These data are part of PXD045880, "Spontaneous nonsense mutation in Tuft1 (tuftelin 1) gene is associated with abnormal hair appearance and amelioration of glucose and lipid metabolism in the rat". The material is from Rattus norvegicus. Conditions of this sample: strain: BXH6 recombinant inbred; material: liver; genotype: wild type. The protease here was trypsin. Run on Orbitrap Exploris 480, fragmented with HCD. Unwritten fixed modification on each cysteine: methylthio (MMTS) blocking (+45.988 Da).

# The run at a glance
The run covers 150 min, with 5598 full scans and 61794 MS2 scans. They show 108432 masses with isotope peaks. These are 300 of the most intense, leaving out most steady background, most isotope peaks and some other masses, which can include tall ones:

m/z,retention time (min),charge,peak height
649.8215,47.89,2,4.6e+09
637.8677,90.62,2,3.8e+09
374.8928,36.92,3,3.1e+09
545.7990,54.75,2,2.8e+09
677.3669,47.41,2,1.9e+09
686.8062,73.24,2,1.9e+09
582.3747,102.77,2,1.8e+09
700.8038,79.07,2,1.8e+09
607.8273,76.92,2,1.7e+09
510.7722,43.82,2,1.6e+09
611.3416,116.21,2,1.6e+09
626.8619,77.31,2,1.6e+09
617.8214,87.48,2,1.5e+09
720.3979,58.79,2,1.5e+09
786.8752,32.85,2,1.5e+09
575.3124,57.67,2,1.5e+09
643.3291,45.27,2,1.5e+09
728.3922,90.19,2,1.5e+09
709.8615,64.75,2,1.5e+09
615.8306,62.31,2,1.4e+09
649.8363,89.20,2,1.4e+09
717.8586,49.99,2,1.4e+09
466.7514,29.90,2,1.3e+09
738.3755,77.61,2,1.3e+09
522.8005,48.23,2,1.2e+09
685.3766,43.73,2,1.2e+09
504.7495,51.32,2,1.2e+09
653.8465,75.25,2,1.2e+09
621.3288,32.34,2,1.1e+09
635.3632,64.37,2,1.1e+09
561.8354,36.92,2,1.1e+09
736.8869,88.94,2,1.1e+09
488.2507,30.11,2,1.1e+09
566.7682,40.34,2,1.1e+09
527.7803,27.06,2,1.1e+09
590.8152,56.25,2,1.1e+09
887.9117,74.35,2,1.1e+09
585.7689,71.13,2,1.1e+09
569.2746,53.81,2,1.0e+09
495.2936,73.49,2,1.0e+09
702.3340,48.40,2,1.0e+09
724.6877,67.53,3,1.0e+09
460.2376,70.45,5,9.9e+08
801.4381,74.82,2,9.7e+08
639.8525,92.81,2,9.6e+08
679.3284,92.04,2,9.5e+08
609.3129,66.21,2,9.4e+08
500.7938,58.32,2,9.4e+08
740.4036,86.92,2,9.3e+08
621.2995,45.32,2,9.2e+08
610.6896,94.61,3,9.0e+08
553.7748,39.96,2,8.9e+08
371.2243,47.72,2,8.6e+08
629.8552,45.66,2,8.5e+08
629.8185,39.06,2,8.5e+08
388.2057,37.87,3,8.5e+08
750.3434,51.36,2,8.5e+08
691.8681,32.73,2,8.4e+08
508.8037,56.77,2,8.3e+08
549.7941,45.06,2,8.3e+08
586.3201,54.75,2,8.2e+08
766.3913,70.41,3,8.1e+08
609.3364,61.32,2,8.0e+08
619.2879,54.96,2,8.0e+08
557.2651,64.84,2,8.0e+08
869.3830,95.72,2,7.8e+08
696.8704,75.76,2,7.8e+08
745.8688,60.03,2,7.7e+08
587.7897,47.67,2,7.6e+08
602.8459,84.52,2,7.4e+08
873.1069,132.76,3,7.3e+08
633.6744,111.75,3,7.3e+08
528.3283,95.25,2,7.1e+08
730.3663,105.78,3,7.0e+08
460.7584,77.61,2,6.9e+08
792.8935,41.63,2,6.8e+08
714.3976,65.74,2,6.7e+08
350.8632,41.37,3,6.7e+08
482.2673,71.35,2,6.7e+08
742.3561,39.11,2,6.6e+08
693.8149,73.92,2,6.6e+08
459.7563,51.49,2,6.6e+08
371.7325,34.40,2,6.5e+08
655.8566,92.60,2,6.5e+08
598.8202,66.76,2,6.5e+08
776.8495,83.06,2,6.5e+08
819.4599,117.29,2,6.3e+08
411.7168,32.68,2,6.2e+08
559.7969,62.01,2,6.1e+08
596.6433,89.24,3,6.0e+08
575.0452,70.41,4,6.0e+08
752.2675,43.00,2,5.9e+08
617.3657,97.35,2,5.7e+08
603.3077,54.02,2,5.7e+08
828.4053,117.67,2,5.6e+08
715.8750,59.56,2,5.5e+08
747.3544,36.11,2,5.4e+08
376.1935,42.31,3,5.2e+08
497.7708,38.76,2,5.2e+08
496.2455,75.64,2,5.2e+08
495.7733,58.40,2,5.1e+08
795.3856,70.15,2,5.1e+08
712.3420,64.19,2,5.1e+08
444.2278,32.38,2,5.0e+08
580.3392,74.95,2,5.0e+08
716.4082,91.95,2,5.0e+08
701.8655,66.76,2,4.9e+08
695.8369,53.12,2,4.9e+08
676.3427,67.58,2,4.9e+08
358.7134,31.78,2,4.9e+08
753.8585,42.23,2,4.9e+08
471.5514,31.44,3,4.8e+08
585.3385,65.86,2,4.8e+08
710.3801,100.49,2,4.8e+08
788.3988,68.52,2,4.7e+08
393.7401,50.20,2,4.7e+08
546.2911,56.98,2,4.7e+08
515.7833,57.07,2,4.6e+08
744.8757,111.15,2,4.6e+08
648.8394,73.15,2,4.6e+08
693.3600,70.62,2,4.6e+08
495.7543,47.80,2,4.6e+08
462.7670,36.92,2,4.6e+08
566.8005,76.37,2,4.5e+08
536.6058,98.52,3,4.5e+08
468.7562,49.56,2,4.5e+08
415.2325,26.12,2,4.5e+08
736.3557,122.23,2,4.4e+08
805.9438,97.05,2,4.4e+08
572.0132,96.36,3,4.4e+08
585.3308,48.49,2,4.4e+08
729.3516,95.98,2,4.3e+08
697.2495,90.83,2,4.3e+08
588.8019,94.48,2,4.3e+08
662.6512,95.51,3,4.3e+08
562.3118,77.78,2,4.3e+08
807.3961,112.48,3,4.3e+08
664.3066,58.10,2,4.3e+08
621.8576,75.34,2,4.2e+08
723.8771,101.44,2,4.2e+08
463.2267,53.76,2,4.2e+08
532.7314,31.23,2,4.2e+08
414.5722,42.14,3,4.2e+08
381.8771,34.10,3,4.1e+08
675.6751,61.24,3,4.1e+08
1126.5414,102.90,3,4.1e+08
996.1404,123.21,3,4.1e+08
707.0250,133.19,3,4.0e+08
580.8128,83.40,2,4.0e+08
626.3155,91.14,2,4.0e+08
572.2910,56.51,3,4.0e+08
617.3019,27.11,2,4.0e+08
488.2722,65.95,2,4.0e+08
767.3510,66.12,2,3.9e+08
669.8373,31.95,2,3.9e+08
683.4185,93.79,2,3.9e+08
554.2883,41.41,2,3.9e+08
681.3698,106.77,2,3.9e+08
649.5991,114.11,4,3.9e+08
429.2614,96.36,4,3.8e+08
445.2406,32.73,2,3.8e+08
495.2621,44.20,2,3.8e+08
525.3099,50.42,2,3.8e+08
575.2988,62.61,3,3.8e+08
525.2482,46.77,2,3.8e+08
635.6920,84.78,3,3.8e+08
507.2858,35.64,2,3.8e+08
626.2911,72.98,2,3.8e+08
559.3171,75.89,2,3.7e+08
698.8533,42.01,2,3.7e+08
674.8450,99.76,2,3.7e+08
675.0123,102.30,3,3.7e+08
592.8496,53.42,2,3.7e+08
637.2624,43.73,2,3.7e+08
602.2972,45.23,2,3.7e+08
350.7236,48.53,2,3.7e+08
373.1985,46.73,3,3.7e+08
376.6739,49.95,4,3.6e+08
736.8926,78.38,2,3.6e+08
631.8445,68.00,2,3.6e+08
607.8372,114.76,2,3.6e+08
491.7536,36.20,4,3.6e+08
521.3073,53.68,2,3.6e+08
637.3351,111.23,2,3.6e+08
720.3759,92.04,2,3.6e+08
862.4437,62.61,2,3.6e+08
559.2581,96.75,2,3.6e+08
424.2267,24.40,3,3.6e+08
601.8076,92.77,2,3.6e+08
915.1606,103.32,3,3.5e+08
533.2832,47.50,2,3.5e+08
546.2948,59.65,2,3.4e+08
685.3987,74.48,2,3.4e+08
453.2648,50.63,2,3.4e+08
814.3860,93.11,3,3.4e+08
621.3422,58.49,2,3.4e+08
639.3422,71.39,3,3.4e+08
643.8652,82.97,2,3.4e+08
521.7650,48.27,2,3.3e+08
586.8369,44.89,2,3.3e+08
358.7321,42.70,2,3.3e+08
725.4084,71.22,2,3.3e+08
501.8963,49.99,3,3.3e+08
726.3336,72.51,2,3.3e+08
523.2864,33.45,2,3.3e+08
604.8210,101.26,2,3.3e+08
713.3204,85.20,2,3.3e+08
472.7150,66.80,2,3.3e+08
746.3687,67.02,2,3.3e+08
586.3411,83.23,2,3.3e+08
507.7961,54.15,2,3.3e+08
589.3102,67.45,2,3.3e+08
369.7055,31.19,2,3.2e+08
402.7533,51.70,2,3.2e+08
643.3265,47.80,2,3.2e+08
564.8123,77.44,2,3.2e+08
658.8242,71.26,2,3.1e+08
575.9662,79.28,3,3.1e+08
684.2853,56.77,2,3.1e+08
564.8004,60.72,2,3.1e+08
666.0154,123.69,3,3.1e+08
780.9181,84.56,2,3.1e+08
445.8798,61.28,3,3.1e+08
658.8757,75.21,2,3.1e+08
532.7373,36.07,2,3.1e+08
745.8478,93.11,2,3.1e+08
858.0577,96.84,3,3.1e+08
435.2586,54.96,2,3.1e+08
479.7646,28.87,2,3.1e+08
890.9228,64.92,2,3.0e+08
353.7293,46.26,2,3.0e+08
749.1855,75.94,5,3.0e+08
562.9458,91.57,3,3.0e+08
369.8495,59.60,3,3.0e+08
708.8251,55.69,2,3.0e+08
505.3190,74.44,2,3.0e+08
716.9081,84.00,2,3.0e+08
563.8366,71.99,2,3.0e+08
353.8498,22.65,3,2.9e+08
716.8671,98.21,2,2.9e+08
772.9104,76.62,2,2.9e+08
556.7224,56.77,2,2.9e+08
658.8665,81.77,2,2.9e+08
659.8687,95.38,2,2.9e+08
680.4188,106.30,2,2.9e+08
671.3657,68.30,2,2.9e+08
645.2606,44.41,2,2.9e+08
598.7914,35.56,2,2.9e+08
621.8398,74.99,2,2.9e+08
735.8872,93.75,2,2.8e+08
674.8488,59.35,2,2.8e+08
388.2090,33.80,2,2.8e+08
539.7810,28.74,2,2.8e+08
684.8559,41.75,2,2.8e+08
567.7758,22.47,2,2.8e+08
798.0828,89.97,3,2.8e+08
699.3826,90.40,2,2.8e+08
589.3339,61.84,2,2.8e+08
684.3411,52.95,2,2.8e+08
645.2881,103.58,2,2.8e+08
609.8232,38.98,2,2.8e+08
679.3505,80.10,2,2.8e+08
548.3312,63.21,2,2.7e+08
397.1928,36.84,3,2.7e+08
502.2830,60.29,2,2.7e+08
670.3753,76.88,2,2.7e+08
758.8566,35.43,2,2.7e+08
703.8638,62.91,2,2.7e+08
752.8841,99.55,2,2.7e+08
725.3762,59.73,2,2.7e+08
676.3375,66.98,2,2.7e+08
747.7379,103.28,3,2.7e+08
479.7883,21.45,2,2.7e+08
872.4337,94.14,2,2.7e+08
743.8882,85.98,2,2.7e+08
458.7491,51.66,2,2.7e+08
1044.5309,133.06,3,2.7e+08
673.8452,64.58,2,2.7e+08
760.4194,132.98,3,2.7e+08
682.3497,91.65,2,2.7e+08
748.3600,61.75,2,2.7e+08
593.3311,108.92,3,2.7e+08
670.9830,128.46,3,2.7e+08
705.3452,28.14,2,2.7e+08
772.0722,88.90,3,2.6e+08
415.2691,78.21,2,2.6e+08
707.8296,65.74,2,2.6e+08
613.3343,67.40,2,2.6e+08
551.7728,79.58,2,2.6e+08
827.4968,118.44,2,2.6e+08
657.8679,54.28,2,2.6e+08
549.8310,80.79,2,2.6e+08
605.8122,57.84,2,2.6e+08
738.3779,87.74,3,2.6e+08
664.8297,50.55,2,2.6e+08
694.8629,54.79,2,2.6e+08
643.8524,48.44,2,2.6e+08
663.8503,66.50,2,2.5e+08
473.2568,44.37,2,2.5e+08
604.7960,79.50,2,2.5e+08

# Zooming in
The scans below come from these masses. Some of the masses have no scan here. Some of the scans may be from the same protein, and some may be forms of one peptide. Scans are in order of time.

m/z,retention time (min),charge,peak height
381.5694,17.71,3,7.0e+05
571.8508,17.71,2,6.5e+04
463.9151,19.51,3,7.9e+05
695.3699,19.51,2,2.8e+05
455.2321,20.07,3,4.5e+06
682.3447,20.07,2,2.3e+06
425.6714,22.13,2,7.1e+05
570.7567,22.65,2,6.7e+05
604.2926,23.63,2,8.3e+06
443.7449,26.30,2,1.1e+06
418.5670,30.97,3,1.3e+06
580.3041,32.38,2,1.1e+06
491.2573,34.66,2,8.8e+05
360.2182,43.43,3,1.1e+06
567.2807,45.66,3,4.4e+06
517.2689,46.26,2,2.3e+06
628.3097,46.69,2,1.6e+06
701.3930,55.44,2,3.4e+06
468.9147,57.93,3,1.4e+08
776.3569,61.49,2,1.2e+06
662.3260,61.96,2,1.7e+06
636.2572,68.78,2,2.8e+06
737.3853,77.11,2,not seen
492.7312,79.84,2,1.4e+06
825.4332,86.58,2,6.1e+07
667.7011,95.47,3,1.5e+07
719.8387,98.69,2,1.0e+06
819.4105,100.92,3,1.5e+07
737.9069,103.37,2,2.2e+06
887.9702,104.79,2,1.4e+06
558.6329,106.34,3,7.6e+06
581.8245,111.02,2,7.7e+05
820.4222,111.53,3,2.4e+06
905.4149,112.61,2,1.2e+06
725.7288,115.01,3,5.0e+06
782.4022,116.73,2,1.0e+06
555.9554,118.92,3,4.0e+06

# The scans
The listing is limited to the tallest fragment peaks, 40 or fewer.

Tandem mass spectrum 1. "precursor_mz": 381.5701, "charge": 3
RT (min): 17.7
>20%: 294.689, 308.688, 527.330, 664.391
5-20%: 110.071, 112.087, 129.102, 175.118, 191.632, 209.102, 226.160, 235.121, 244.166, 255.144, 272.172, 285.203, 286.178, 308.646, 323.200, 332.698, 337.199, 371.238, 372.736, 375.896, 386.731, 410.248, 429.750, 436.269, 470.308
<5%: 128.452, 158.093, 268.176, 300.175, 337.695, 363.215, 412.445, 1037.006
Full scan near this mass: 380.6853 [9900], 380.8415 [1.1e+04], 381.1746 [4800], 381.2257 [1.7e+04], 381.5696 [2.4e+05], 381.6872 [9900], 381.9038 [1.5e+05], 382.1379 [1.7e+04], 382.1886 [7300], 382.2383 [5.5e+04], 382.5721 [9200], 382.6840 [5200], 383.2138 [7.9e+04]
Shortlist:
- RKPPHGVVPR [secure]
Source protein: Complement C2 (C2, A0A8J8YKQ8)
Interpreted peaks:
- immonium H, 110.071
- immonium R-NH3, 112.087
- y1-NH3, 158.093
- y1, 175.118
- b3++, 191.632
- internal PH, 235.121
- y2-NH3, 255.144
- b2-NH3, 268.176
- y2, 272.172
- b2, 285.203
- b5-NH3++, 300.175
- b5++, 308.688
- y6++, 332.698
- b6++, 337.199
- y3, 371.238
- p-NH3+++, 375.896
- b7++, 386.731
- y8++, 429.750
- b8++, 436.269
- y4, 470.308
- y5, 527.330
- y6, 664.391

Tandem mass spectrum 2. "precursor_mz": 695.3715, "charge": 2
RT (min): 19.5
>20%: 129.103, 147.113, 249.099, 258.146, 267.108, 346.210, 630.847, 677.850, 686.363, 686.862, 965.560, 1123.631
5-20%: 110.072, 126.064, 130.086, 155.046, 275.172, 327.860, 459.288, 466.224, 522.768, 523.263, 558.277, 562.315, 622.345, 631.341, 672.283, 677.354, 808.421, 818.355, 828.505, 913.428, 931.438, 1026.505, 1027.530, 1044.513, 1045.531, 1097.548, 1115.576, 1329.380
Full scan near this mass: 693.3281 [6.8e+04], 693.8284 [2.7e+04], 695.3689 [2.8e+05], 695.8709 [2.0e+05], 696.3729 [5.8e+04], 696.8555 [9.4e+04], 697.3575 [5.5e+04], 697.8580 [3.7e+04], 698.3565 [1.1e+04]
Shortlist:
- EHGTHQQLLAQK [secure]
Source protein: Phosphatidylcholine translocator ABCB4 (Abcb4, Q08201) (or a close relative)
Interpreted peaks:
- immonium H, 110.072
- y1-H2O, 129.103
- y1-NH3, 130.086
- y1, 147.113
- b2-H2O, 249.099
- y2-NH3, 258.146
- b2, 267.108
- y2, 275.172
- y3, 346.210
- y4, 459.288
- b8++, 466.224
- b9++, 522.768
- b10++, 558.277
- y10++, 562.315
- y11++, 630.847
- b6-H2O, 672.283
- p-H2O++, 686.363
- p-NH3++, 686.862
- b7, 818.355
- y7, 828.505
- b8-H2O, 913.428
- b8, 931.438
- y8, 965.560
- b9-H2O, 1026.505
- b9, 1044.513
- b10-H2O, 1097.548
- b10, 1115.576
- y10, 1123.631

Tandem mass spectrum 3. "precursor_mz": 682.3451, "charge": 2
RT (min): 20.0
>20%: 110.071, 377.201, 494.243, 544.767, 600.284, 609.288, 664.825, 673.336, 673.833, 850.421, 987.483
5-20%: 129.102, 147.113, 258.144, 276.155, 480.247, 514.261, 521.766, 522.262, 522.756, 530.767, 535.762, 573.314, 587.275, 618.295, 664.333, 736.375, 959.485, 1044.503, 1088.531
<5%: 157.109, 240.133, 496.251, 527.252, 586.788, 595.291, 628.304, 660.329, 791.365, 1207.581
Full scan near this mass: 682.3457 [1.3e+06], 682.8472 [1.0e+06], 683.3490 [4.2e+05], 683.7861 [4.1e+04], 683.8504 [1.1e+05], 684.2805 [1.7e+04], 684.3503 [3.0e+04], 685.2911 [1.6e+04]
Shortlist:
- RGYPVYNHTEK [secure]
Source protein: Glycine N-acyltransferase-like protein (Glyatl1, B1H250)
Interpreted peaks:
- immonium H, 110.071
- y1-H2O, 129.102
- y1, 147.113
- y2-H2O, 258.144
- y2, 276.155
- y3, 377.201
- b8++, 494.243
- y4-H2O, 496.251
- y4, 514.261
- b9-H2O++, 535.762
- b9++, 544.767
- b5, 573.314
- y10-H2O++, 595.291
- b10-H2O++, 600.284
- b10++, 609.288
- y5, 628.304
- p-H2O++, 673.336
- p-NH3++, 673.833
- b6, 736.375
- y6, 791.365
- b7, 850.421
- a8, 959.485
- b8, 987.483
- b9, 1088.531
- y10, 1207.581

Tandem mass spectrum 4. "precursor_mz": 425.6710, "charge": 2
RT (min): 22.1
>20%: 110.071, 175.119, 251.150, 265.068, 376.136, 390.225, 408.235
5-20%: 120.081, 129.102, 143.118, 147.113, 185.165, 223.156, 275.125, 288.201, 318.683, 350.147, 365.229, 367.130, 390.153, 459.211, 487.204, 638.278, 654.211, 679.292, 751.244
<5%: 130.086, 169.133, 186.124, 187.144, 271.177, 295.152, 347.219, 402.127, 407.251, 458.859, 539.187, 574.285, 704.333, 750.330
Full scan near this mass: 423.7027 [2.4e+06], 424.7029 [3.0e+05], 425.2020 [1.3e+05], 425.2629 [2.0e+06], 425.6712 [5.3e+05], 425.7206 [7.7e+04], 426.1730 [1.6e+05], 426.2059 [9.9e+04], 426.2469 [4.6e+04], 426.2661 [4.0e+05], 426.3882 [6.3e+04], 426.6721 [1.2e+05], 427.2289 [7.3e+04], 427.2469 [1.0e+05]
Shortlist:
- VPDHHPC [secure]
Source protein: T-complex protein 1 subunit beta (Cct2, Q5XIM9)
Interpreted peaks:
- immonium H, 110.071
- a2, 169.133
- y2, 265.068
- internal PDH, 350.147
- y6-H2O++, 367.130
- y6++, 376.136
- internal DHH, 390.153
- y3, 402.127
- internal PDHH, 487.204
- y4, 539.187
- y5, 654.211

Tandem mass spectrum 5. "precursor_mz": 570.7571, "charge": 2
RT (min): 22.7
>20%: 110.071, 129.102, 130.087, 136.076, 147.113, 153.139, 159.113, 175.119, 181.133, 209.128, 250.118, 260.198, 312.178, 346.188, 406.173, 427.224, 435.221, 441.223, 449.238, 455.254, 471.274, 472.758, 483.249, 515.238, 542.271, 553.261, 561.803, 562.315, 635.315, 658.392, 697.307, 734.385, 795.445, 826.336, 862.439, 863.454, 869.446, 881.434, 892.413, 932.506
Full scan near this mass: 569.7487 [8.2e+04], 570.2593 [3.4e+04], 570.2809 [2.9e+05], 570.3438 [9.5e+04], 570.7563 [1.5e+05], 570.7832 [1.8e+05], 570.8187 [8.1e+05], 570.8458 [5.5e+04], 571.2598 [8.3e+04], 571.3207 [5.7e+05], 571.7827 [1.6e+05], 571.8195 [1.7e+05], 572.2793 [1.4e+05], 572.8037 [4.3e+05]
Shortlist:
- GASVEHVCHR [probable]
Source protein: Developmentally-regulated GTP-binding protein 2 (Drg2, A6HF46)
Interpreted peaks:
- immonium H, 110.071
- y1, 175.119
- y2, 312.178
- b8-H2O++, 406.173
- y5, 697.307
- y6, 826.336
Apparently also in the isolation window: NYQVWHHR (2+), giving y3 449.238, y4 635.315, y5 734.385, y6 862.439

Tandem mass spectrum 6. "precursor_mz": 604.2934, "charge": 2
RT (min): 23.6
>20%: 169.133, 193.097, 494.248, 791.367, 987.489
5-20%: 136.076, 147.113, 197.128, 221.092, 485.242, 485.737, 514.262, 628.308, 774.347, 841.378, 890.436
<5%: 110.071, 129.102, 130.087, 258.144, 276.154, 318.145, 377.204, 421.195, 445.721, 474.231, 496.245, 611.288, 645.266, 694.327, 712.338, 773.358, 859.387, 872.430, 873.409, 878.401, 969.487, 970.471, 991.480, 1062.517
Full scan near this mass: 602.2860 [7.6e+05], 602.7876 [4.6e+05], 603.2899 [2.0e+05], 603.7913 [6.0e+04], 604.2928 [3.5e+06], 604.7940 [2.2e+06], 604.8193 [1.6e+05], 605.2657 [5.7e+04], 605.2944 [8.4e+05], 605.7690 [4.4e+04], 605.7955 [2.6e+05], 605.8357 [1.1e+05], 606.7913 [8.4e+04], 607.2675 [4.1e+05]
Against scan 3, the neutral mass is about 156.10 Da lighter. The peaks in common include scan 3's y1, y2, y3, y4, y5 and y6.
Shortlist:
- GYPVYNHTEK [secure]
Source protein: Glycine N-acyltransferase-like protein (Glyatl1, B1H250)
Interpreted peaks:
- immonium H, 110.071
- y1-H2O, 129.102
- y1-NH3, 130.087
- immonium Y, 136.076
- y1, 147.113
- internal PV-CO, 169.133
- a2, 193.097
- internal PV, 197.128
- b2, 221.092
- y2-H2O, 258.144
- y2, 276.154
- b3, 318.145
- y3, 377.204
- y7++, 445.721
- internal PVYN, 474.231
- y8-H2O++, 485.242
- y8-NH3++, 485.737
- y8++, 494.248
- y4, 514.262
- y5, 628.308
- internal PVYNHT, 712.338
- y6-H2O, 773.358
- y6-NH3, 774.347
- y6, 791.367
- y7-H2O, 872.430
- y7-NH3, 873.409
- y7, 890.436
- y8-H2O, 969.487
- y8-NH3, 970.471
- y8, 987.489

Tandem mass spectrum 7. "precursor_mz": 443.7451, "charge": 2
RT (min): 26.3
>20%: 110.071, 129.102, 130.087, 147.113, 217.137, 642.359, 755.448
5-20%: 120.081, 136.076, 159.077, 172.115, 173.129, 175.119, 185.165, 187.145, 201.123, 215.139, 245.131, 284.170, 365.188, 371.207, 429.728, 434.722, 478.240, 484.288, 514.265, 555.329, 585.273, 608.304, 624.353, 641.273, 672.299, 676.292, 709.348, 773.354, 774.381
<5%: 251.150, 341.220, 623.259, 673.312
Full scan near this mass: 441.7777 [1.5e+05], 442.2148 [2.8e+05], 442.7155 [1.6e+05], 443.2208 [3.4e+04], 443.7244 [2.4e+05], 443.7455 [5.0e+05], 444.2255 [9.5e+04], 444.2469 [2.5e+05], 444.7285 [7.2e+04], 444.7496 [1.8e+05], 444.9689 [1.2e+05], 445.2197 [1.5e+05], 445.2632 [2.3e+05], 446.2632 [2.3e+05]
Shortlist:
- MLSALSHK [secure]
Source protein: Poly [ADP-ribose] polymerase (Parp14, F1LZ05)
Interpreted peaks:
- immonium H, 110.071
- y1-H2O, 129.102
- y1-NH3, 130.087
- y1, 147.113
- internal SA, 159.077
- internal LS-CO, 173.129
- internal LS, 201.123
- a2, 217.137
- b2, 245.131
- y2, 284.170
- y3, 371.207
- y4, 484.288
- y5, 555.329
- y6-H2O, 624.353
- y6, 642.359
- y7, 755.448

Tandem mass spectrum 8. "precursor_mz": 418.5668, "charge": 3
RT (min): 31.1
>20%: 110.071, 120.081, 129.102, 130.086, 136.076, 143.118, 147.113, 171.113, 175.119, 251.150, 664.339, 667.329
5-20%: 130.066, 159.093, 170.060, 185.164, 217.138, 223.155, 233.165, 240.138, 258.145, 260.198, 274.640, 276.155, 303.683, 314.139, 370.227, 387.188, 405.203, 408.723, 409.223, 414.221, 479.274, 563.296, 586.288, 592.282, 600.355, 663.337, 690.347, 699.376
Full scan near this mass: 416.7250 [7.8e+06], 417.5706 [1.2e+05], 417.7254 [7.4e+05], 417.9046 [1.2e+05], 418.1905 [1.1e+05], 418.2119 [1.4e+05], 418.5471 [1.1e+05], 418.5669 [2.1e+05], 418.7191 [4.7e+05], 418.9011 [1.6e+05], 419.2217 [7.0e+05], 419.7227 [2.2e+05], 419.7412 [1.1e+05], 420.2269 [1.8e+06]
Shortlist:
- HPKRAASLSMR [uncertain]
- LHSTFRHDLK [outside chance]
Source protein: Bnip3l protein (Bnip3l, Q66HQ4), if the peptide is right
Interpreted peaks (first sequence):
- immonium H, 110.071
- y1, 175.119
- y6, 664.339

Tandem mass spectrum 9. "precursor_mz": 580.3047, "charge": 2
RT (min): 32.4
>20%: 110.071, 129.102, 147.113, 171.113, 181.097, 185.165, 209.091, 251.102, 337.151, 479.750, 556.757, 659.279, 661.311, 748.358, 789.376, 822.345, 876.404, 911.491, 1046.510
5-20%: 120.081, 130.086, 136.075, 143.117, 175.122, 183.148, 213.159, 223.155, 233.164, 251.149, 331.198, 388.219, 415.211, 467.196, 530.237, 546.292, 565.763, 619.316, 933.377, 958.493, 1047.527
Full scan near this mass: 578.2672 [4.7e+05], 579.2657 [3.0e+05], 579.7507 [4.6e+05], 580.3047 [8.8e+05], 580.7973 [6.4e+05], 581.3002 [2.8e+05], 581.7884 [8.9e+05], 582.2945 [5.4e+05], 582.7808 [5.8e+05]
Shortlist:
- LGISQDSAGPSK [secure]
Source protein: Replication termination factor 2 (Rtf2, Q3T1J8)
Interpreted peaks:
- y1-H2O, 129.102
- y1-NH3, 130.086
- a2, 143.117
- y1, 147.113
- b2, 171.113
- y3, 331.198
- y4, 388.219
- y6, 546.292
- y7, 661.311
- y8, 789.376
- y9, 876.404
- y11, 1046.510

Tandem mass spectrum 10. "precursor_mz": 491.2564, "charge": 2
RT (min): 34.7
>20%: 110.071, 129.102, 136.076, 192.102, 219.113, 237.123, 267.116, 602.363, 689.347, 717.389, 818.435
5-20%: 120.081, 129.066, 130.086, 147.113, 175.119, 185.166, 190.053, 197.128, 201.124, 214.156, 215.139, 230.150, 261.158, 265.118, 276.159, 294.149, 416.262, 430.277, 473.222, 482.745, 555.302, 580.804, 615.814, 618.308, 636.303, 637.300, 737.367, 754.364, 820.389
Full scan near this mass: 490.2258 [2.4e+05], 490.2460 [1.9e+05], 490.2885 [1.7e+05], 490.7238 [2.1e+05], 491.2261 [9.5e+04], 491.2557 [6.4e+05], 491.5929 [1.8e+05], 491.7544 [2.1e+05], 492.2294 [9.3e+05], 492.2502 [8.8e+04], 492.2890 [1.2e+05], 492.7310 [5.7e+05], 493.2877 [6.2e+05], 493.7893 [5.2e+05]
Shortlist:
- YTDSVLQR [secure]
Source protein: Synemin (Synm, G3V9G5)
Interpreted peaks:
- immonium Y, 136.076
- y1, 175.119
- a2, 237.123
- b2, 265.118
- y3, 416.262
- p-NH3++, 482.745
- y5, 602.363
- y6, 717.389
- y7, 818.435

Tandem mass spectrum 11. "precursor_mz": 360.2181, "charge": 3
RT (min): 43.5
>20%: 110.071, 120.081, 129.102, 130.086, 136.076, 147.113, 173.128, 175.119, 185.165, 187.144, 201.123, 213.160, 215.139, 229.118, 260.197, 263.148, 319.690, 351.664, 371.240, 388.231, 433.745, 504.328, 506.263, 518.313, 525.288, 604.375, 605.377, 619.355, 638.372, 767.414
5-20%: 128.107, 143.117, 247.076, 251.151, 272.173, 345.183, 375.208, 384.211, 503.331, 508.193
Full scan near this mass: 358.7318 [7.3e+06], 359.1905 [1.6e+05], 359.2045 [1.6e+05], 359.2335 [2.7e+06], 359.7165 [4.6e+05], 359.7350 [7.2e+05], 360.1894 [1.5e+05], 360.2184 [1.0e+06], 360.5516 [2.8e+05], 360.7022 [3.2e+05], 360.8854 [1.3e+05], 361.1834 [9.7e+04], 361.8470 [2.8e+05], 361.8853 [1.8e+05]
Shortlist:
- VIVEIHGVGR [secure]
Source protein: 1-phosphatidylinositol 4,5-bisphosphate phosphodiesterase delta-1 (Plcd1, P10688)
Interpreted peaks:
- immonium H, 110.071
- y1, 175.119
- a2, 185.165
- b2, 213.160
- y5++, 263.148
- y6++, 319.690
- y7-H2O++, 375.208
- y7++, 384.211
- y4, 388.231
- y8++, 433.745
- y5, 525.288
- y6, 638.372
- y7, 767.414

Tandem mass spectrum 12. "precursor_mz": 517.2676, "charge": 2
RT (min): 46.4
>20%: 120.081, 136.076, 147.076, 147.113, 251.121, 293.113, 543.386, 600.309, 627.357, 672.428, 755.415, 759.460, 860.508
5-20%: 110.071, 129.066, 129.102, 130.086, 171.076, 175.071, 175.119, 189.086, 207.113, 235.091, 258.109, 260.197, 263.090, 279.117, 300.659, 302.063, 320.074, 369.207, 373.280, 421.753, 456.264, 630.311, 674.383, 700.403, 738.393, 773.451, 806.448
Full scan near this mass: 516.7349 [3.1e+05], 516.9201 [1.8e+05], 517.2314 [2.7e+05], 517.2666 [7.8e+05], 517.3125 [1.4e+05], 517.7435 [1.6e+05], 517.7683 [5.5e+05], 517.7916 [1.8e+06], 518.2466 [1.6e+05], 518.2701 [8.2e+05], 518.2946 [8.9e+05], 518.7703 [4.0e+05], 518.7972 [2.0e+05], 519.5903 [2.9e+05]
Shortlist:
- MFQPQNLR [probable]
Source protein: Probable proline--tRNA ligase, mitochondrial (Pars2, Q5M7W7)
Interpreted peaks:
- immonium F, 120.081
- y1, 175.119
- a2, 251.121
- b2, 279.117
- y5, 627.357
- y6-NH3, 738.393
- y6, 755.415
Apparently also in the isolation window: SSTSEGLLLK (2+), giving y1 147.113, b2 175.071, y2 260.197, y3 373.280, y5 543.386, y6 672.428, y7 759.460, y8 860.508

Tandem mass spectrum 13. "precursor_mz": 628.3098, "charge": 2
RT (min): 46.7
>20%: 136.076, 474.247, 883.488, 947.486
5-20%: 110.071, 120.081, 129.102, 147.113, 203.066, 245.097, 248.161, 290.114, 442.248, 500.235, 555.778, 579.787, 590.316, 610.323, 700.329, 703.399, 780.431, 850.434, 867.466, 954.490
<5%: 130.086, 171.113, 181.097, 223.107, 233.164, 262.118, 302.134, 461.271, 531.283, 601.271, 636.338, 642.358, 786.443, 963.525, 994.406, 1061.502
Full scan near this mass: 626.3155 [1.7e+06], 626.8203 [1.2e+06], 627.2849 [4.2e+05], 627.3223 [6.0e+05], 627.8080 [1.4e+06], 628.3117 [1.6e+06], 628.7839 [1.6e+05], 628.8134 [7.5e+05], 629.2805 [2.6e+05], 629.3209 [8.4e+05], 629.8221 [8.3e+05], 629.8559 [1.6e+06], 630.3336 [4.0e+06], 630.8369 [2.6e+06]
Shortlist:
- SDVSSSAFAASVK [probable]
Source protein: Huntingtin (Htt, G3V9P7)
Interpreted peaks:
- immonium F, 120.081
- y1-H2O, 129.102
- y1-NH3, 130.086
- y1, 147.113
- b2, 203.066
- b3, 302.134
- y8, 780.431
- y9-NH3, 850.434
- y9, 867.466
- y10, 954.490
Apparently also in the isolation window: GSYPM[+15.9949]IENVTK (2+), giving y2 248.161, y4 461.271, y5 590.316, y6 703.399, y8 947.486

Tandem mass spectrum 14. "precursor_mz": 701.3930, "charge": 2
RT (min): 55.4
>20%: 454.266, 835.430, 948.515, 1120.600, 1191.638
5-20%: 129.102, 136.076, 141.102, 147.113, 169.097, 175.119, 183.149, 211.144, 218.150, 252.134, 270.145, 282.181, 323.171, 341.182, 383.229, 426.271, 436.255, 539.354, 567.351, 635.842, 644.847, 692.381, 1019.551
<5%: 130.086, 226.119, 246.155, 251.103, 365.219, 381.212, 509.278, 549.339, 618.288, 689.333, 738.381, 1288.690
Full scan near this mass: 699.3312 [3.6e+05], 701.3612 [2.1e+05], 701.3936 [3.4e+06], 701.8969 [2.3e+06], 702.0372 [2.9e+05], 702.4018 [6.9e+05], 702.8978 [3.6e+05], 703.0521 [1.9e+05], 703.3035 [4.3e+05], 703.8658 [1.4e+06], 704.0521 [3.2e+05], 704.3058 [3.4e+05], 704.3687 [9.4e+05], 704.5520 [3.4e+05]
Shortlist:
- LPATALPTQQYAK [secure]
Source protein: AKT1 substrate 1 (Proline-rich) (Predicted), isoform CRA_e (Akt1s1_predicted, A6JAT0)
Interpreted peaks:
- y1-H2O, 129.102
- y1-NH3, 130.086
- immonium Y, 136.076
- internal PA-CO, 141.102
- y1, 147.113
- internal PA, 169.097
- a2, 183.149
- b2, 211.144
- y2, 218.150
- internal PAT-H2O, 252.134
- internal PAT, 270.145
- b3, 282.181
- internal PATA, 341.182
- b4-H2O, 365.219
- y3, 381.212
- b4, 383.229
- a5, 426.271
- b5-H2O, 436.255
- b5, 454.266
- a6, 539.354
- b6-H2O, 549.339
- b6, 567.351
- internal PTQQY, 618.288
- y12-H2O++, 635.842
- y12++, 644.847
- p-H2O++, 692.381
- y6, 738.381
- y7, 835.430
- y8, 948.515
- y9, 1019.551
- y10, 1120.600
- y11, 1191.638
- y12, 1288.690

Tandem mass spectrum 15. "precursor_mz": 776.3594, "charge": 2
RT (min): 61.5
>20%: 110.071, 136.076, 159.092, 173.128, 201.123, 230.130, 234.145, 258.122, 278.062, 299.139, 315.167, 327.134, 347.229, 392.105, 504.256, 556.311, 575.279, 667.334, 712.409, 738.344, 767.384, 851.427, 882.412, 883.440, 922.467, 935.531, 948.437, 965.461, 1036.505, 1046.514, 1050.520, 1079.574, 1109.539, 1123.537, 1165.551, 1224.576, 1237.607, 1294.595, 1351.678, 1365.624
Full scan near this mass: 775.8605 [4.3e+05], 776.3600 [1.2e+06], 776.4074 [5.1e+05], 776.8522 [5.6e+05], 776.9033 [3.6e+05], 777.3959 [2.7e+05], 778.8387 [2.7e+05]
Shortlist:
- WAEDQALYAEEAR [secure]
Source protein: Synemin (Synm, G3V9G5)
Interpreted peaks:
- immonium Y, 136.076
- immonium W, 159.092
- a2, 230.130
- b2, 258.122
- y5, 575.279
- y6, 738.344
- y7, 851.427
- y8, 922.467
- y9, 1050.520
- y10, 1165.551
- y11, 1294.595
- y12, 1365.624

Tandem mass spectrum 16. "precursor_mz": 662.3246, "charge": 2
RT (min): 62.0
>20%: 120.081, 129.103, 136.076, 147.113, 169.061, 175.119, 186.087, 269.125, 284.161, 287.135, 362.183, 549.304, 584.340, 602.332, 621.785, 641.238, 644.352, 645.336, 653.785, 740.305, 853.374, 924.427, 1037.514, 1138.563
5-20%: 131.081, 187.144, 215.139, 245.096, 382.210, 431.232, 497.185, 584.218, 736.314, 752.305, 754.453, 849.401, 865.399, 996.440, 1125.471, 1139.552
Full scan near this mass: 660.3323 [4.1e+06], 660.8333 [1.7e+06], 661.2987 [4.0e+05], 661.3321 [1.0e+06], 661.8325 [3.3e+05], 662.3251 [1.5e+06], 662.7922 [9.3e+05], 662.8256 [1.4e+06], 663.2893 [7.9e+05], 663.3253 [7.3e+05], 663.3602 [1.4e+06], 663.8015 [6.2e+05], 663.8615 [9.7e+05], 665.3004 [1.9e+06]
Shortlist:
- GQTLALVGSSGCGK [secure]
Source protein: Phosphatidylcholine translocator ABCB4 (Abcb4, Q08201)
Interpreted peaks:
- y1-H2O, 129.103
- y1, 147.113
- b2-NH3, 169.061
- b2, 186.087
- internal TL-CO, 187.144
- internal TL, 215.139
- b3-H2O, 269.125
- b3, 287.135
- b4-H2O, 382.210
- y5, 497.185
- y6, 584.218
- b6, 584.340
- y7, 641.238
- y8, 740.305
- y10, 924.427
- y11, 1037.514
- y12, 1138.563

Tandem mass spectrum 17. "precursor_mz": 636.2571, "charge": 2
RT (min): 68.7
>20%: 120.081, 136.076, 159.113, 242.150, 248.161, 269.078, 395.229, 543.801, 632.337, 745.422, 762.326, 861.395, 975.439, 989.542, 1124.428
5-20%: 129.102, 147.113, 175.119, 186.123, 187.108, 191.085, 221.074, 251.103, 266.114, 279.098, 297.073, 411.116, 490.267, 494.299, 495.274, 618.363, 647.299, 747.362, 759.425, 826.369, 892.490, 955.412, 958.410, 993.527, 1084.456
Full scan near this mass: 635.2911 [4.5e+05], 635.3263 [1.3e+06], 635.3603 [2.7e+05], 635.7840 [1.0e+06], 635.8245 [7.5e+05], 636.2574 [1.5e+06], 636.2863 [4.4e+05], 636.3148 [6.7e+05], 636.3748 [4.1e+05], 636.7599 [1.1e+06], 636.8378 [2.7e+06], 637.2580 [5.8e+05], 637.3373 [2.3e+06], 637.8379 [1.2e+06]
Shortlist:
- FCNVDDDELR [secure]
Source protein: Cullin-associated NEDD8-dissociated protein 1 (Cand1, P97536)
Interpreted peaks:
- immonium F, 120.081
- y1, 175.119
- a2, 269.078
- b2, 297.073
- b3, 411.116
- y5, 647.299
- y6, 762.326
- y7, 861.395
- y8-NH3, 958.410
- y8, 975.439
- y9, 1124.428

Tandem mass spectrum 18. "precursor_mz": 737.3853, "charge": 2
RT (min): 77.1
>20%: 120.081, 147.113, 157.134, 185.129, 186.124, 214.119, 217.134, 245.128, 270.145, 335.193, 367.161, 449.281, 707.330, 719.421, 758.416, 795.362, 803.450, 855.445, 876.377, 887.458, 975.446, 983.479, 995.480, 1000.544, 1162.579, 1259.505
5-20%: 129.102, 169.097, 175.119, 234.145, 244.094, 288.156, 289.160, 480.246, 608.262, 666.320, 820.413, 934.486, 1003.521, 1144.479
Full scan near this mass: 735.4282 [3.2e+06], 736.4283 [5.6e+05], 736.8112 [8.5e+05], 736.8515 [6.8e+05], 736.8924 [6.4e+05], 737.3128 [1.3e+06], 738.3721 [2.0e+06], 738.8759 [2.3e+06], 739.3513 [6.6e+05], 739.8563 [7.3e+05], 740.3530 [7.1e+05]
Shortlist:
- SDSALLEGAELVNR [probable]
Source protein: Huntingtin (Htt, G3V9P7)
Interpreted peaks:
- y1, 175.119
- y2, 289.160
- y7, 758.416
- y8, 887.458
- y9, 1000.544

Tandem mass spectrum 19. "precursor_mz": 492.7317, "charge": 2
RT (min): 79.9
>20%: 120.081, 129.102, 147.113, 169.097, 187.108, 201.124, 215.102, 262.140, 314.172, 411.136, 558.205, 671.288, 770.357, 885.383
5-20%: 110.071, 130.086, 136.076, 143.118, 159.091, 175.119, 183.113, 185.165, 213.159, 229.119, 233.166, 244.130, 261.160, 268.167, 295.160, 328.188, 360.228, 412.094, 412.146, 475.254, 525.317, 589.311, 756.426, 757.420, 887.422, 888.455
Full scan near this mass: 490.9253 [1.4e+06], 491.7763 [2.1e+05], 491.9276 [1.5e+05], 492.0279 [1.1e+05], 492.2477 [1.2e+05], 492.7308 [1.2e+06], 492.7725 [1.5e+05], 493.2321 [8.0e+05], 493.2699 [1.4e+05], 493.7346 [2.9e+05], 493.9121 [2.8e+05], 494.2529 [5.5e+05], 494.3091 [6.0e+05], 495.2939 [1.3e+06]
Shortlist:
- VDVIFCDK [secure]
Source protein: Ubiquitin carboxyl-terminal hydrolase 7 (Usp7, Q4VSI4)
Interpreted peaks:
- immonium F, 120.081
- y1-H2O, 129.102
- y1-NH3, 130.086
- y1, 147.113
- internal VI-CO, 185.165
- a2, 187.108
- internal VI, 213.159
- b2, 215.102
- internal IF-CO, 233.166
- y2-H2O, 244.130
- internal IF, 261.160
- y2, 262.140
- b3, 314.172
- internal DVI, 328.188
- internal VIF, 360.228
- y3, 411.136
- internal DVIF, 475.254
- y4, 558.205
- y5, 671.288
- y6, 770.357
- y7, 885.383

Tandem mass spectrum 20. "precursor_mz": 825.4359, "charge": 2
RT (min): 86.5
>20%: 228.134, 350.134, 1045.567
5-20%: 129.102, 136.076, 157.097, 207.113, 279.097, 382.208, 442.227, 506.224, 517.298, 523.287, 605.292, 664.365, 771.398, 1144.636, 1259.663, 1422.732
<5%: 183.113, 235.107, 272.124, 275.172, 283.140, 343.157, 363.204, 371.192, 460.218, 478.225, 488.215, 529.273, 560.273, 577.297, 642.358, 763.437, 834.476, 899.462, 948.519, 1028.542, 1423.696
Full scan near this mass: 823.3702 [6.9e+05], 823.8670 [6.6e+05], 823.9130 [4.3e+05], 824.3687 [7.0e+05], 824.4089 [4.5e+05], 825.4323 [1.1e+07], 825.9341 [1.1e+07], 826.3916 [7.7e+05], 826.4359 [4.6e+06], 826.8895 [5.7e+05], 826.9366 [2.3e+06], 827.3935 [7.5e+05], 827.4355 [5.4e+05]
Shortlist:
- GVAYDVPNAVFLEQK [secure]
Source protein: Lanosterol 14-alpha demethylase (Cyp51a1, Q64654)
Interpreted peaks:
- a2, 129.102
- immonium Y, 136.076
- b2, 157.097
- internal AY-CO, 207.113
- b3, 228.134
- internal AY, 235.107
- y2, 275.172
- internal YD, 279.097
- internal PNA, 283.140
- internal AYD, 350.134
- internal LEQ, 371.192
- internal VPNA, 382.208
- b5-H2O, 488.215
- b5, 506.224
- y4, 517.298
- y9++, 523.287
- internal PNAVF, 529.273
- a6, 577.297
- b6, 605.292
- internal PNAVFL, 642.358
- y5, 664.365
- y6, 763.437
- y7, 834.476
- y8, 948.519
- y9-NH3, 1028.542
- y9, 1045.567
- y10, 1144.636
- y11, 1259.663
- y12, 1422.732

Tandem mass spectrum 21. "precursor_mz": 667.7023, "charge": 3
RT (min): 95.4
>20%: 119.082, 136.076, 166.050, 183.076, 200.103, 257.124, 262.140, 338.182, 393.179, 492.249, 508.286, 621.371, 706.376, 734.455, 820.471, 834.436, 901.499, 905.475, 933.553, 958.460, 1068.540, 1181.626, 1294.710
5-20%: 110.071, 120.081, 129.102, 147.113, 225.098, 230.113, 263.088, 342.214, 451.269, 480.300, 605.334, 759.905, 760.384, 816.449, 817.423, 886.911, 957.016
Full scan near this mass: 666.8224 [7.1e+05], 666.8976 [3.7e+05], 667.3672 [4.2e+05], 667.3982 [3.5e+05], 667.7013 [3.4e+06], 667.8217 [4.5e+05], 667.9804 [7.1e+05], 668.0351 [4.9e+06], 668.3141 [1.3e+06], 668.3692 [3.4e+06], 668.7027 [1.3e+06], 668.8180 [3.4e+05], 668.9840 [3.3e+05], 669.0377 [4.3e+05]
Shortlist:
- AQGLISHIIYAQTLVMDK [secure]
Source protein: Glycine N-acyltransferase-like protein (Glyatl1, B1H250)
Interpreted peaks:
- immonium H, 110.071
- y1-H2O, 129.102
- immonium Y, 136.076
- y1, 147.113
- b2-NH3, 183.076
- b2, 200.103
- internal SH, 225.098
- internal QT, 230.113
- b3, 257.124
- y2, 262.140
- internal ISH, 338.182
- y3, 393.179
- internal LISH, 451.269
- y4, 492.249
- y5, 605.334
- y6, 706.376
- y13++, 759.905
- y14++, 816.449
- b8, 820.471
- y7, 834.436
- y16++, 901.499
- y8, 905.475
- b9, 933.553
- y17-NH3++, 957.016
- y9, 1068.540
- y10, 1181.626
- y11, 1294.710

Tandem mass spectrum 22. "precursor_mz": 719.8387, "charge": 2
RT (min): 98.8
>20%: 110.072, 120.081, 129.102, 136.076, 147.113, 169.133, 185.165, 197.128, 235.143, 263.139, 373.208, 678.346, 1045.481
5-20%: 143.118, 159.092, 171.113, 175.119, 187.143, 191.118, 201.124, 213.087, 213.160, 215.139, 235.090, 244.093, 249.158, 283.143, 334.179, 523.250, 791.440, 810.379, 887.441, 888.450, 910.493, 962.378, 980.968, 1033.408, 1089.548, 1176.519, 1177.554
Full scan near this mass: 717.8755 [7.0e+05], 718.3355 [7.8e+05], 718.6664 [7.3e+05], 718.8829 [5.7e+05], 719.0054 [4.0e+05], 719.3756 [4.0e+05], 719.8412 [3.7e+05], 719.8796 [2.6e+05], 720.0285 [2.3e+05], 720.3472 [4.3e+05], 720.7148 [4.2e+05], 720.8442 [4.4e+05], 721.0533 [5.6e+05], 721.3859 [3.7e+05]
Shortlist:
- VYMPCLYVYNK [probable]
Source protein: Developmentally-regulated GTP-binding protein 2 (Drg2, A6HF46)
Interpreted peaks:
- y1-H2O, 129.102
- immonium Y, 136.076
- y1, 147.113
- a2, 235.143
- b2, 263.139
- y8++, 523.250
- y8, 1045.481
- y9, 1176.519

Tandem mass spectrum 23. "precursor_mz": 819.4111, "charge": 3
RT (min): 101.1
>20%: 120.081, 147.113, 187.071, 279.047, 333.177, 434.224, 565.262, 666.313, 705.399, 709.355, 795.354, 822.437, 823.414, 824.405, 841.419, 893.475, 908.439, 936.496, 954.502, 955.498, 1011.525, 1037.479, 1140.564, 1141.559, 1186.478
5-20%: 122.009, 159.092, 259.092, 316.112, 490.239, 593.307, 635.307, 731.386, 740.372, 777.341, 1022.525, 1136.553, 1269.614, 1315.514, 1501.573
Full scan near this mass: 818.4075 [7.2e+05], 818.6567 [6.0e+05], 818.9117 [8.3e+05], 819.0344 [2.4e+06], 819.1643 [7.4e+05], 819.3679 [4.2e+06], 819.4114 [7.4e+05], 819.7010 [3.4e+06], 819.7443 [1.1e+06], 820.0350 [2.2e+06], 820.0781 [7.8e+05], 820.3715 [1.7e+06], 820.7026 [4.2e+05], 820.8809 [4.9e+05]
Shortlist:
- [-17.0265]-QHLQIQSSQSSLNEAITDFAAGK [probable]
Source protein: Glycine N-acyltransferase-like protein (Glyatl1, B1H250)
Interpreted peaks:
- immonium F, 120.081
- y1, 147.113
- b4, 490.239
- y7, 709.355
- b6, 731.386
- y8, 822.437
- y9, 893.475
- y10, 1022.525
- y11, 1136.553

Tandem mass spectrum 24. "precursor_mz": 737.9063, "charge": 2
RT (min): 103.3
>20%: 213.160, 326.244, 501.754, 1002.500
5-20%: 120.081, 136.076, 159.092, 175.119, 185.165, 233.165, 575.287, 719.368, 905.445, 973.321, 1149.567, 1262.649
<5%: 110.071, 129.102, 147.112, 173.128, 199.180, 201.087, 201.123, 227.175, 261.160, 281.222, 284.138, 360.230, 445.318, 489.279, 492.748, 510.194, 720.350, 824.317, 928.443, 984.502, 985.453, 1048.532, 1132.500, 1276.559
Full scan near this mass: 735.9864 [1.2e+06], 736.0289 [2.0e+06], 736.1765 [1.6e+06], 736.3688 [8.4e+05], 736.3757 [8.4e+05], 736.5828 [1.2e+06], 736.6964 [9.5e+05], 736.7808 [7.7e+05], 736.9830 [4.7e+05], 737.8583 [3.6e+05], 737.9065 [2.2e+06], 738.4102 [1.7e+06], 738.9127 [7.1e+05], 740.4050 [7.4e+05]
Shortlist:
- VLLFPWTEQSVR [secure]
Source protein: Threonine aldolase 1 (Tha1, M0R6H1)
Interpreted peaks:
- immonium F, 120.081
- immonium W, 159.092
- y1, 175.119
- a2, 185.165
- internal LL-CO, 199.180
- b2, 213.160
- internal LL, 227.175
- internal LF-CO, 233.165
- internal LF, 261.160
- internal PW, 284.138
- b3, 326.244
- y4, 489.279
- y8-H2O++, 492.748
- y8++, 501.754
- y9++, 575.287
- y6, 719.368
- y7, 905.445
- y8, 1002.500
- y9, 1149.567
- y10, 1262.649

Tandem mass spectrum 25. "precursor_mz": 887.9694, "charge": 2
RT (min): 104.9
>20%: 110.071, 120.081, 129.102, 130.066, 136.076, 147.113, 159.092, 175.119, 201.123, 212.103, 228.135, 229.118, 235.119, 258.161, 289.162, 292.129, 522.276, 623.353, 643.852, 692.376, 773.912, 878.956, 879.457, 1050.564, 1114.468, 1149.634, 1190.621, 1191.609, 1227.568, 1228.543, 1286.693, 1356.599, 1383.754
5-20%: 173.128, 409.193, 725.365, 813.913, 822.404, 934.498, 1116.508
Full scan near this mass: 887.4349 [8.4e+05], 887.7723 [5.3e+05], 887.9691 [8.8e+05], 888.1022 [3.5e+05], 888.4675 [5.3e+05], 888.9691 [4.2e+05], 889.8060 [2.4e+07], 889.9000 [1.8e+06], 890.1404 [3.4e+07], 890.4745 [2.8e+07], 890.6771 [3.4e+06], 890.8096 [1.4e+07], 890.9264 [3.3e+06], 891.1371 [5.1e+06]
Shortlist:
- EVYPHVSTIINICLK [secure]
Source protein: Cullin-associated NEDD8-dissociated protein 1 (Cand1, P97536)
Interpreted peaks:
- immonium H, 110.071
- y1-H2O, 129.102
- immonium Y, 136.076
- y1, 147.113
- a2, 201.123
- internal IN, 228.135
- b2, 229.118
- internal PH, 235.119
- y3, 409.193
- y4, 522.276
- y11++, 643.852
- y12++, 692.376
- b6, 725.365
- y13++, 773.912
- p-H2O++, 878.956
- p-NH3++, 879.457
- y9, 1050.564
- y10, 1149.634
- y11, 1286.693
- y12, 1383.754

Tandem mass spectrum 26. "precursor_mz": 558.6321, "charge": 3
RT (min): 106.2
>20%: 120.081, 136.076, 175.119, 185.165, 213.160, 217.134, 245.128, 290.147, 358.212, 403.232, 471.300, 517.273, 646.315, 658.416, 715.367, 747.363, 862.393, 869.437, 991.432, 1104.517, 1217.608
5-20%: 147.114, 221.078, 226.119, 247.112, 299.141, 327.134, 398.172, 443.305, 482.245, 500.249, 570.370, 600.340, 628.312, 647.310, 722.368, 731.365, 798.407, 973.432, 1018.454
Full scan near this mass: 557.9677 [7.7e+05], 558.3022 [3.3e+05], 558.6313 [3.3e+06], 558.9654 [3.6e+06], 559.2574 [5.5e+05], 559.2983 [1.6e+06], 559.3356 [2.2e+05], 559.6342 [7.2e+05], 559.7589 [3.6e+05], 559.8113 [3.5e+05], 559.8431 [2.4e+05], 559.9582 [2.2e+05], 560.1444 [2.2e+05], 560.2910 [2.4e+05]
Shortlist:
- LVPFLLEDTENLDR [secure]
Source protein: Glycine N-acyltransferase-like protein (Glyatl1, B1H250)
Interpreted peaks:
- immonium F, 120.081
- y1, 175.119
- a2, 185.165
- b2, 213.160
- internal PF-CO, 217.134
- internal PF, 245.128
- y2, 290.147
- internal PFL, 358.212
- y3, 403.232
- internal PFLL, 471.300
- y4-NH3, 500.249
- y4, 517.273
- b5, 570.370
- internal PFLLE, 600.340
- y5, 646.315
- internal PFLLED, 715.367
- y12++, 731.365
- y6, 747.363
- y7, 862.393
- y8, 991.432
- y9, 1104.517
- y10, 1217.608

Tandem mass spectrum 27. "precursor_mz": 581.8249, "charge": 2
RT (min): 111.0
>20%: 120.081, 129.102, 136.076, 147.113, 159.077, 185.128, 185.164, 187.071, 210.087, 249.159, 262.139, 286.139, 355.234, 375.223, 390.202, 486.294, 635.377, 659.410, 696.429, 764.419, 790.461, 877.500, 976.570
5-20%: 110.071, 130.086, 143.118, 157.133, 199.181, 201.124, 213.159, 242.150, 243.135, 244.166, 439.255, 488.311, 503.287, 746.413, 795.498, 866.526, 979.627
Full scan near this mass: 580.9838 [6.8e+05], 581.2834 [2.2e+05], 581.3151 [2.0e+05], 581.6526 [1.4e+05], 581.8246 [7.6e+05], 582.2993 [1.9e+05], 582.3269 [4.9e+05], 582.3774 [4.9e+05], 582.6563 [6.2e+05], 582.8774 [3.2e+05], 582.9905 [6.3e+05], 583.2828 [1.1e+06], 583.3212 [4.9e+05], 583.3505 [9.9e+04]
Shortlist:
- DAVIEFLLDK [secure]
Source protein: Replication termination factor 2 (Rtf2, Q3T1J8)
Interpreted peaks:
- immonium F, 120.081
- y1-H2O, 129.102
- y1-NH3, 130.086
- y1, 147.113
- a2, 159.077
- internal VI-CO, 185.164
- b2, 187.071
- internal VI, 213.159
- internal IE, 243.135
- y2, 262.139
- b3, 286.139
- y3, 375.223
- internal IEF, 390.202
- y7++, 439.255
- y4, 488.311
- internal IEFL, 503.287
- y5, 635.377
- y6-H2O, 746.413
- y6, 764.419
- y7, 877.500
- y8, 976.570

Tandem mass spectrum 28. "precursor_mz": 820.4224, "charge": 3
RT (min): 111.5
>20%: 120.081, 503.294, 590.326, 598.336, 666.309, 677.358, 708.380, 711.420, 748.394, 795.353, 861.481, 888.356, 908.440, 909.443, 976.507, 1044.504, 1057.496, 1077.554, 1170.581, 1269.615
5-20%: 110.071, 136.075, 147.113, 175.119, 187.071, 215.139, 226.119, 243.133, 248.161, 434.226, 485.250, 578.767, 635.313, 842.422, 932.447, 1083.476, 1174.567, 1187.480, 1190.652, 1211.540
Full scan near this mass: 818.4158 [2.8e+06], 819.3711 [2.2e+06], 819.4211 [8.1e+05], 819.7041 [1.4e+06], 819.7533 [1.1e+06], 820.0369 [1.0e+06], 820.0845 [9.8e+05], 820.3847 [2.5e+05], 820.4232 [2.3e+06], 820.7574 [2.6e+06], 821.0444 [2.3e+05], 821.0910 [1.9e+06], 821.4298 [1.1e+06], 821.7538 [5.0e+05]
Shortlist:
- YHALLIPSCPGALTDLASSGSLAR [secure]
Source protein: Glutamine amidotransferase-like class 1 domain-containing protein 1 (Gatd1, M0R4Z8)
Interpreted peaks:
- immonium H, 110.071
- immonium Y, 136.075
- y1, 175.119
- internal LT, 215.139
- internal PGA, 226.119
- b4, 485.250
- y5, 503.294
- y6, 590.326
- b5, 598.336
- b12++, 635.313
- y7, 677.358
- y15++, 708.380
- b6, 711.420
- y8, 748.394
- y9, 861.481
- y10, 976.507
- b9, 1044.504
- y11, 1077.554
- b12, 1269.615

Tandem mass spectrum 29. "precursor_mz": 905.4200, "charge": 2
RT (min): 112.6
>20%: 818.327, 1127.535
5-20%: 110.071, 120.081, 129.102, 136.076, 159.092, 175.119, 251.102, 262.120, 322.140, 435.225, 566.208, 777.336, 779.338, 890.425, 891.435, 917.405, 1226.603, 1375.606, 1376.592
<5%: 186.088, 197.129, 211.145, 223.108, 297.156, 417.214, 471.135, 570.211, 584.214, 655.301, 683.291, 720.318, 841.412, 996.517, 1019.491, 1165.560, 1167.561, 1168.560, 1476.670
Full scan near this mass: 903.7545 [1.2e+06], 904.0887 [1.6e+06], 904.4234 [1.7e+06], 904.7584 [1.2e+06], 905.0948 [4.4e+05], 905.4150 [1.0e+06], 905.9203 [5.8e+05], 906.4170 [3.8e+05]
Shortlist:
- SYALCVPLVPGEGCGPR [probable]
Source protein: UMP-CMP kinase 2, mitochondrial (Cmpk2, D3ZC63)
Interpreted peaks:
- immonium Y, 136.076
- y1, 175.119
- internal VP, 197.129
- internal PL, 211.145
- a2, 223.108
- b2, 251.102
- b3, 322.140
- b4-H2O, 417.214
- b4, 435.225
- b5-H2O, 566.208
- b5, 584.214
- b6, 683.291
- y8, 818.327
- y9, 917.405
- y11, 1127.535
- y12, 1226.603
- y13, 1375.606

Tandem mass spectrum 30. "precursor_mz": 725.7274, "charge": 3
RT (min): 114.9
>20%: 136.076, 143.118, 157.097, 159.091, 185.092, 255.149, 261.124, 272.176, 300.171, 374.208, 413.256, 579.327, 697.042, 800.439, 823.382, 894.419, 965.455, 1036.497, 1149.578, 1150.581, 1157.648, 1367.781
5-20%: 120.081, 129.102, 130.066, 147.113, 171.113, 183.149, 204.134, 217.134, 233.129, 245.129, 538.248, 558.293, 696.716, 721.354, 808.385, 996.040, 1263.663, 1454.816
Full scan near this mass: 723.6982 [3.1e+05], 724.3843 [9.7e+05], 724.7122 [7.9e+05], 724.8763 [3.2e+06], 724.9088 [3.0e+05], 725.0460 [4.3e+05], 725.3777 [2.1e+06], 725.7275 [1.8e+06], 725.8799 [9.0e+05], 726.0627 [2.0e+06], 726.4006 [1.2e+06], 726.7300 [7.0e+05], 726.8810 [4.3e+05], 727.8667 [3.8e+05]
Shortlist:
- SPPYIYSPIPFLGHAIAFGK [probable]
Source protein: Lanosterol 14-alpha demethylase (Cyp51a1, Q64654)
Interpreted peaks:
- immonium F, 120.081
- y1-H2O, 129.102
- immonium Y, 136.076
- y1, 147.113
- a2, 157.097
- b2, 185.092
- y2, 204.134
- internal PYI, 374.208
- b5, 558.293
- y11++, 579.327
- y19+++, 696.716
- b6, 721.354
- y8, 800.439
- b7, 808.385
- y18++, 996.040
- y11, 1157.648
- y13, 1367.781
- y14, 1454.816
Apparently also in the isolation window: WLLAAAGVEFDEK (2+), giving b2 300.171, b3 413.256, y4 538.248, y7 823.382, y8 894.419, y9 965.455, y10 1036.497, y11 1149.578

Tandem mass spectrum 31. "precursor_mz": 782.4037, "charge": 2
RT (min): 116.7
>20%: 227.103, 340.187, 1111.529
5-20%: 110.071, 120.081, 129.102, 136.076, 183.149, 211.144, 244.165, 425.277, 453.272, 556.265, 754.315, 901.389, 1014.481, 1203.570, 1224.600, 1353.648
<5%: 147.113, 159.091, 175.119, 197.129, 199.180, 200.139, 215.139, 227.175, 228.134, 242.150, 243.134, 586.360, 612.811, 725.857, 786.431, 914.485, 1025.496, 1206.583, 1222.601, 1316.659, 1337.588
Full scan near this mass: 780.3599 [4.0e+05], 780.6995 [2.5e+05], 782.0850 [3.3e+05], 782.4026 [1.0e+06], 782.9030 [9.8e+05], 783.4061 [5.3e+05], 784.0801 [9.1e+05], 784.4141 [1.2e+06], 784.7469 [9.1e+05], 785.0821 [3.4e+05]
Shortlist:
- LPEIPLFMMETSR [secure]
Source protein: Dehydrogenase/reductase SDR family member 7-like (LOC120093108, M0R4N4)
Interpreted peaks:
- immonium F, 120.081
- y1, 175.119
- a2, 183.149
- b2, 211.144
- internal EI-CO, 215.139
- internal PE, 227.103
- internal EI, 243.134
- b3, 340.187
- a4, 425.277
- b4, 453.272
- y9++, 556.265
- y10++, 612.811
- y12++, 725.857
- y6, 754.315
- y7, 901.389
- y8, 1014.481
- y9, 1111.529
- y10, 1224.600
- y11, 1353.648

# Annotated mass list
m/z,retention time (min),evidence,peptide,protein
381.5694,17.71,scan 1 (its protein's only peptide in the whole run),RKPPHGVVPR,Complement C2 (A0A8J8YKQ8) (rests on one peptide)
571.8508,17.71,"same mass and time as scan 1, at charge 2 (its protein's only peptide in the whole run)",RKPPHGVVPR,Complement C2 (A0A8J8YKQ8) (rests on one peptide)
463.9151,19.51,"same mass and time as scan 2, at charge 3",EHGTHQQLLAQK,Abcb4 (or a close relative)
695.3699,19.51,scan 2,EHGTHQQLLAQK,Abcb4 (or a close relative)
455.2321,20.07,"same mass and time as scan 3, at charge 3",RGYPVYNHTEK,Glyatl1
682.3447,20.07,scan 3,RGYPVYNHTEK,Glyatl1
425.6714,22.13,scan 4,VPDHHPC,Cct2
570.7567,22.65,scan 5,GASVEHVCHR,Drg2
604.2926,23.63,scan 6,GYPVYNHTEK,Glyatl1
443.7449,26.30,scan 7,MLSALSHK,Parp14
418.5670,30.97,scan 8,HPKRAASLSMR (uncertain),"Bnip3l, if the peptide is right"
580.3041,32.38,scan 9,LGISQDSAGPSK,Rtf2
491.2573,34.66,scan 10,YTDSVLQR,Synm
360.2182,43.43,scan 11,VIVEIHGVGR,Plcd1
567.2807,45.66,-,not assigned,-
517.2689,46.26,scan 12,MFQPQNLR,Pars2
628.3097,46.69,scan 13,SDVSSSAFAASVK,Htt
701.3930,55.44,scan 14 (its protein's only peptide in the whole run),LPATALPTQQYAK,"AKT1 substrate 1 (Proline-rich) (Predicted), isoform CRA_e (A6JAT0) (rests on one peptide)"
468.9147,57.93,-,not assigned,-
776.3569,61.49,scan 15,WAEDQALYAEEAR,Synm
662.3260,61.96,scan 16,GQTLALVGSSGCGK,Abcb4
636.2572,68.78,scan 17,FCNVDDDELR,Cand1
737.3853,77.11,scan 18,SDSALLEGAELVNR,Htt
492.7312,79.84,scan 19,VDVIFCDK,Usp7
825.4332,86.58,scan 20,GVAYDVPNAVFLEQK,Cyp51a1
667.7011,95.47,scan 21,AQGLISHIIYAQTLVMDK,Glyatl1
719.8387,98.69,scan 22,VYMPCLYVYNK,Drg2
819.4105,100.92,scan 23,[-17.0265]-QHLQIQSSQSSLNEAITDFAAGK,Glyatl1
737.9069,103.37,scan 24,VLLFPWTEQSVR,Tha1
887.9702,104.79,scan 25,EVYPHVSTIINICLK,Cand1
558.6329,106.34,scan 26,LVPFLLEDTENLDR,Glyatl1
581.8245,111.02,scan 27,DAVIEFLLDK,Rtf2
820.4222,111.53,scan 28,YHALLIPSCPGALTDLASSGSLAR,Gatd1
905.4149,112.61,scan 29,SYALCVPLVPGEGCGPR,Cmpk2
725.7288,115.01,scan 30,SPPYIYSPIPFLGHAIAFGK,Cyp51a1
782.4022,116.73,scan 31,LPEIPLFMMETSR,Dehydrogenase/reductase SDR family member 7-like (M0R4N4)
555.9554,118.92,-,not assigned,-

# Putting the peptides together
- Scans 2 and 16: 2 peptides of Phosphatidylcholine translocator ABCB4 (Abcb4, Q08201). These scans cover residues 1061-1074 and 1251-1262 of its 1278 residues. 1 of the peptides could also come from a close relative.
- Scans 3, 6, 21, 23 and 26: 5 peptides of Glycine N-acyltransferase-like protein (Glyatl1, B1H250). These scans cover residues 99-121, 142-155 and 239-267 of its 296 residues.
- Scans 5 and 22: 2 peptides of Developmentally-regulated GTP-binding protein 2 (Drg2, A6HF46). These scans cover residues 237-247 and 312-321 of its 364 residues.
- Scans 9 and 27: 2 peptides of Replication termination factor 2 (Rtf2, Q3T1J8). These scans cover residues 60-69 and 211-222 of its 306 residues.
- Scans 10 and 15: 2 peptides of Synemin (Synm, G3V9G5). These scans cover residues 53-65 and 344-351 of its 1557 residues.
- Scans 13 and 18: 2 peptides of Huntingtin (Htt, G3V9P7). These scans cover residues 438-450 and 2114-2127 of its 3142 residues.
- Scans 17 and 25: 2 peptides of Cullin-associated NEDD8-dissociated protein 1 (Cand1, P97536). These scans cover residues 263-272 and 289-303 of its 1230 residues.
- Scans 20 and 30: 2 peptides of Lanosterol 14-alpha demethylase (Cyp51a1, Q64654). These scans cover residues 60-79 and 142-156 of its 503 residues.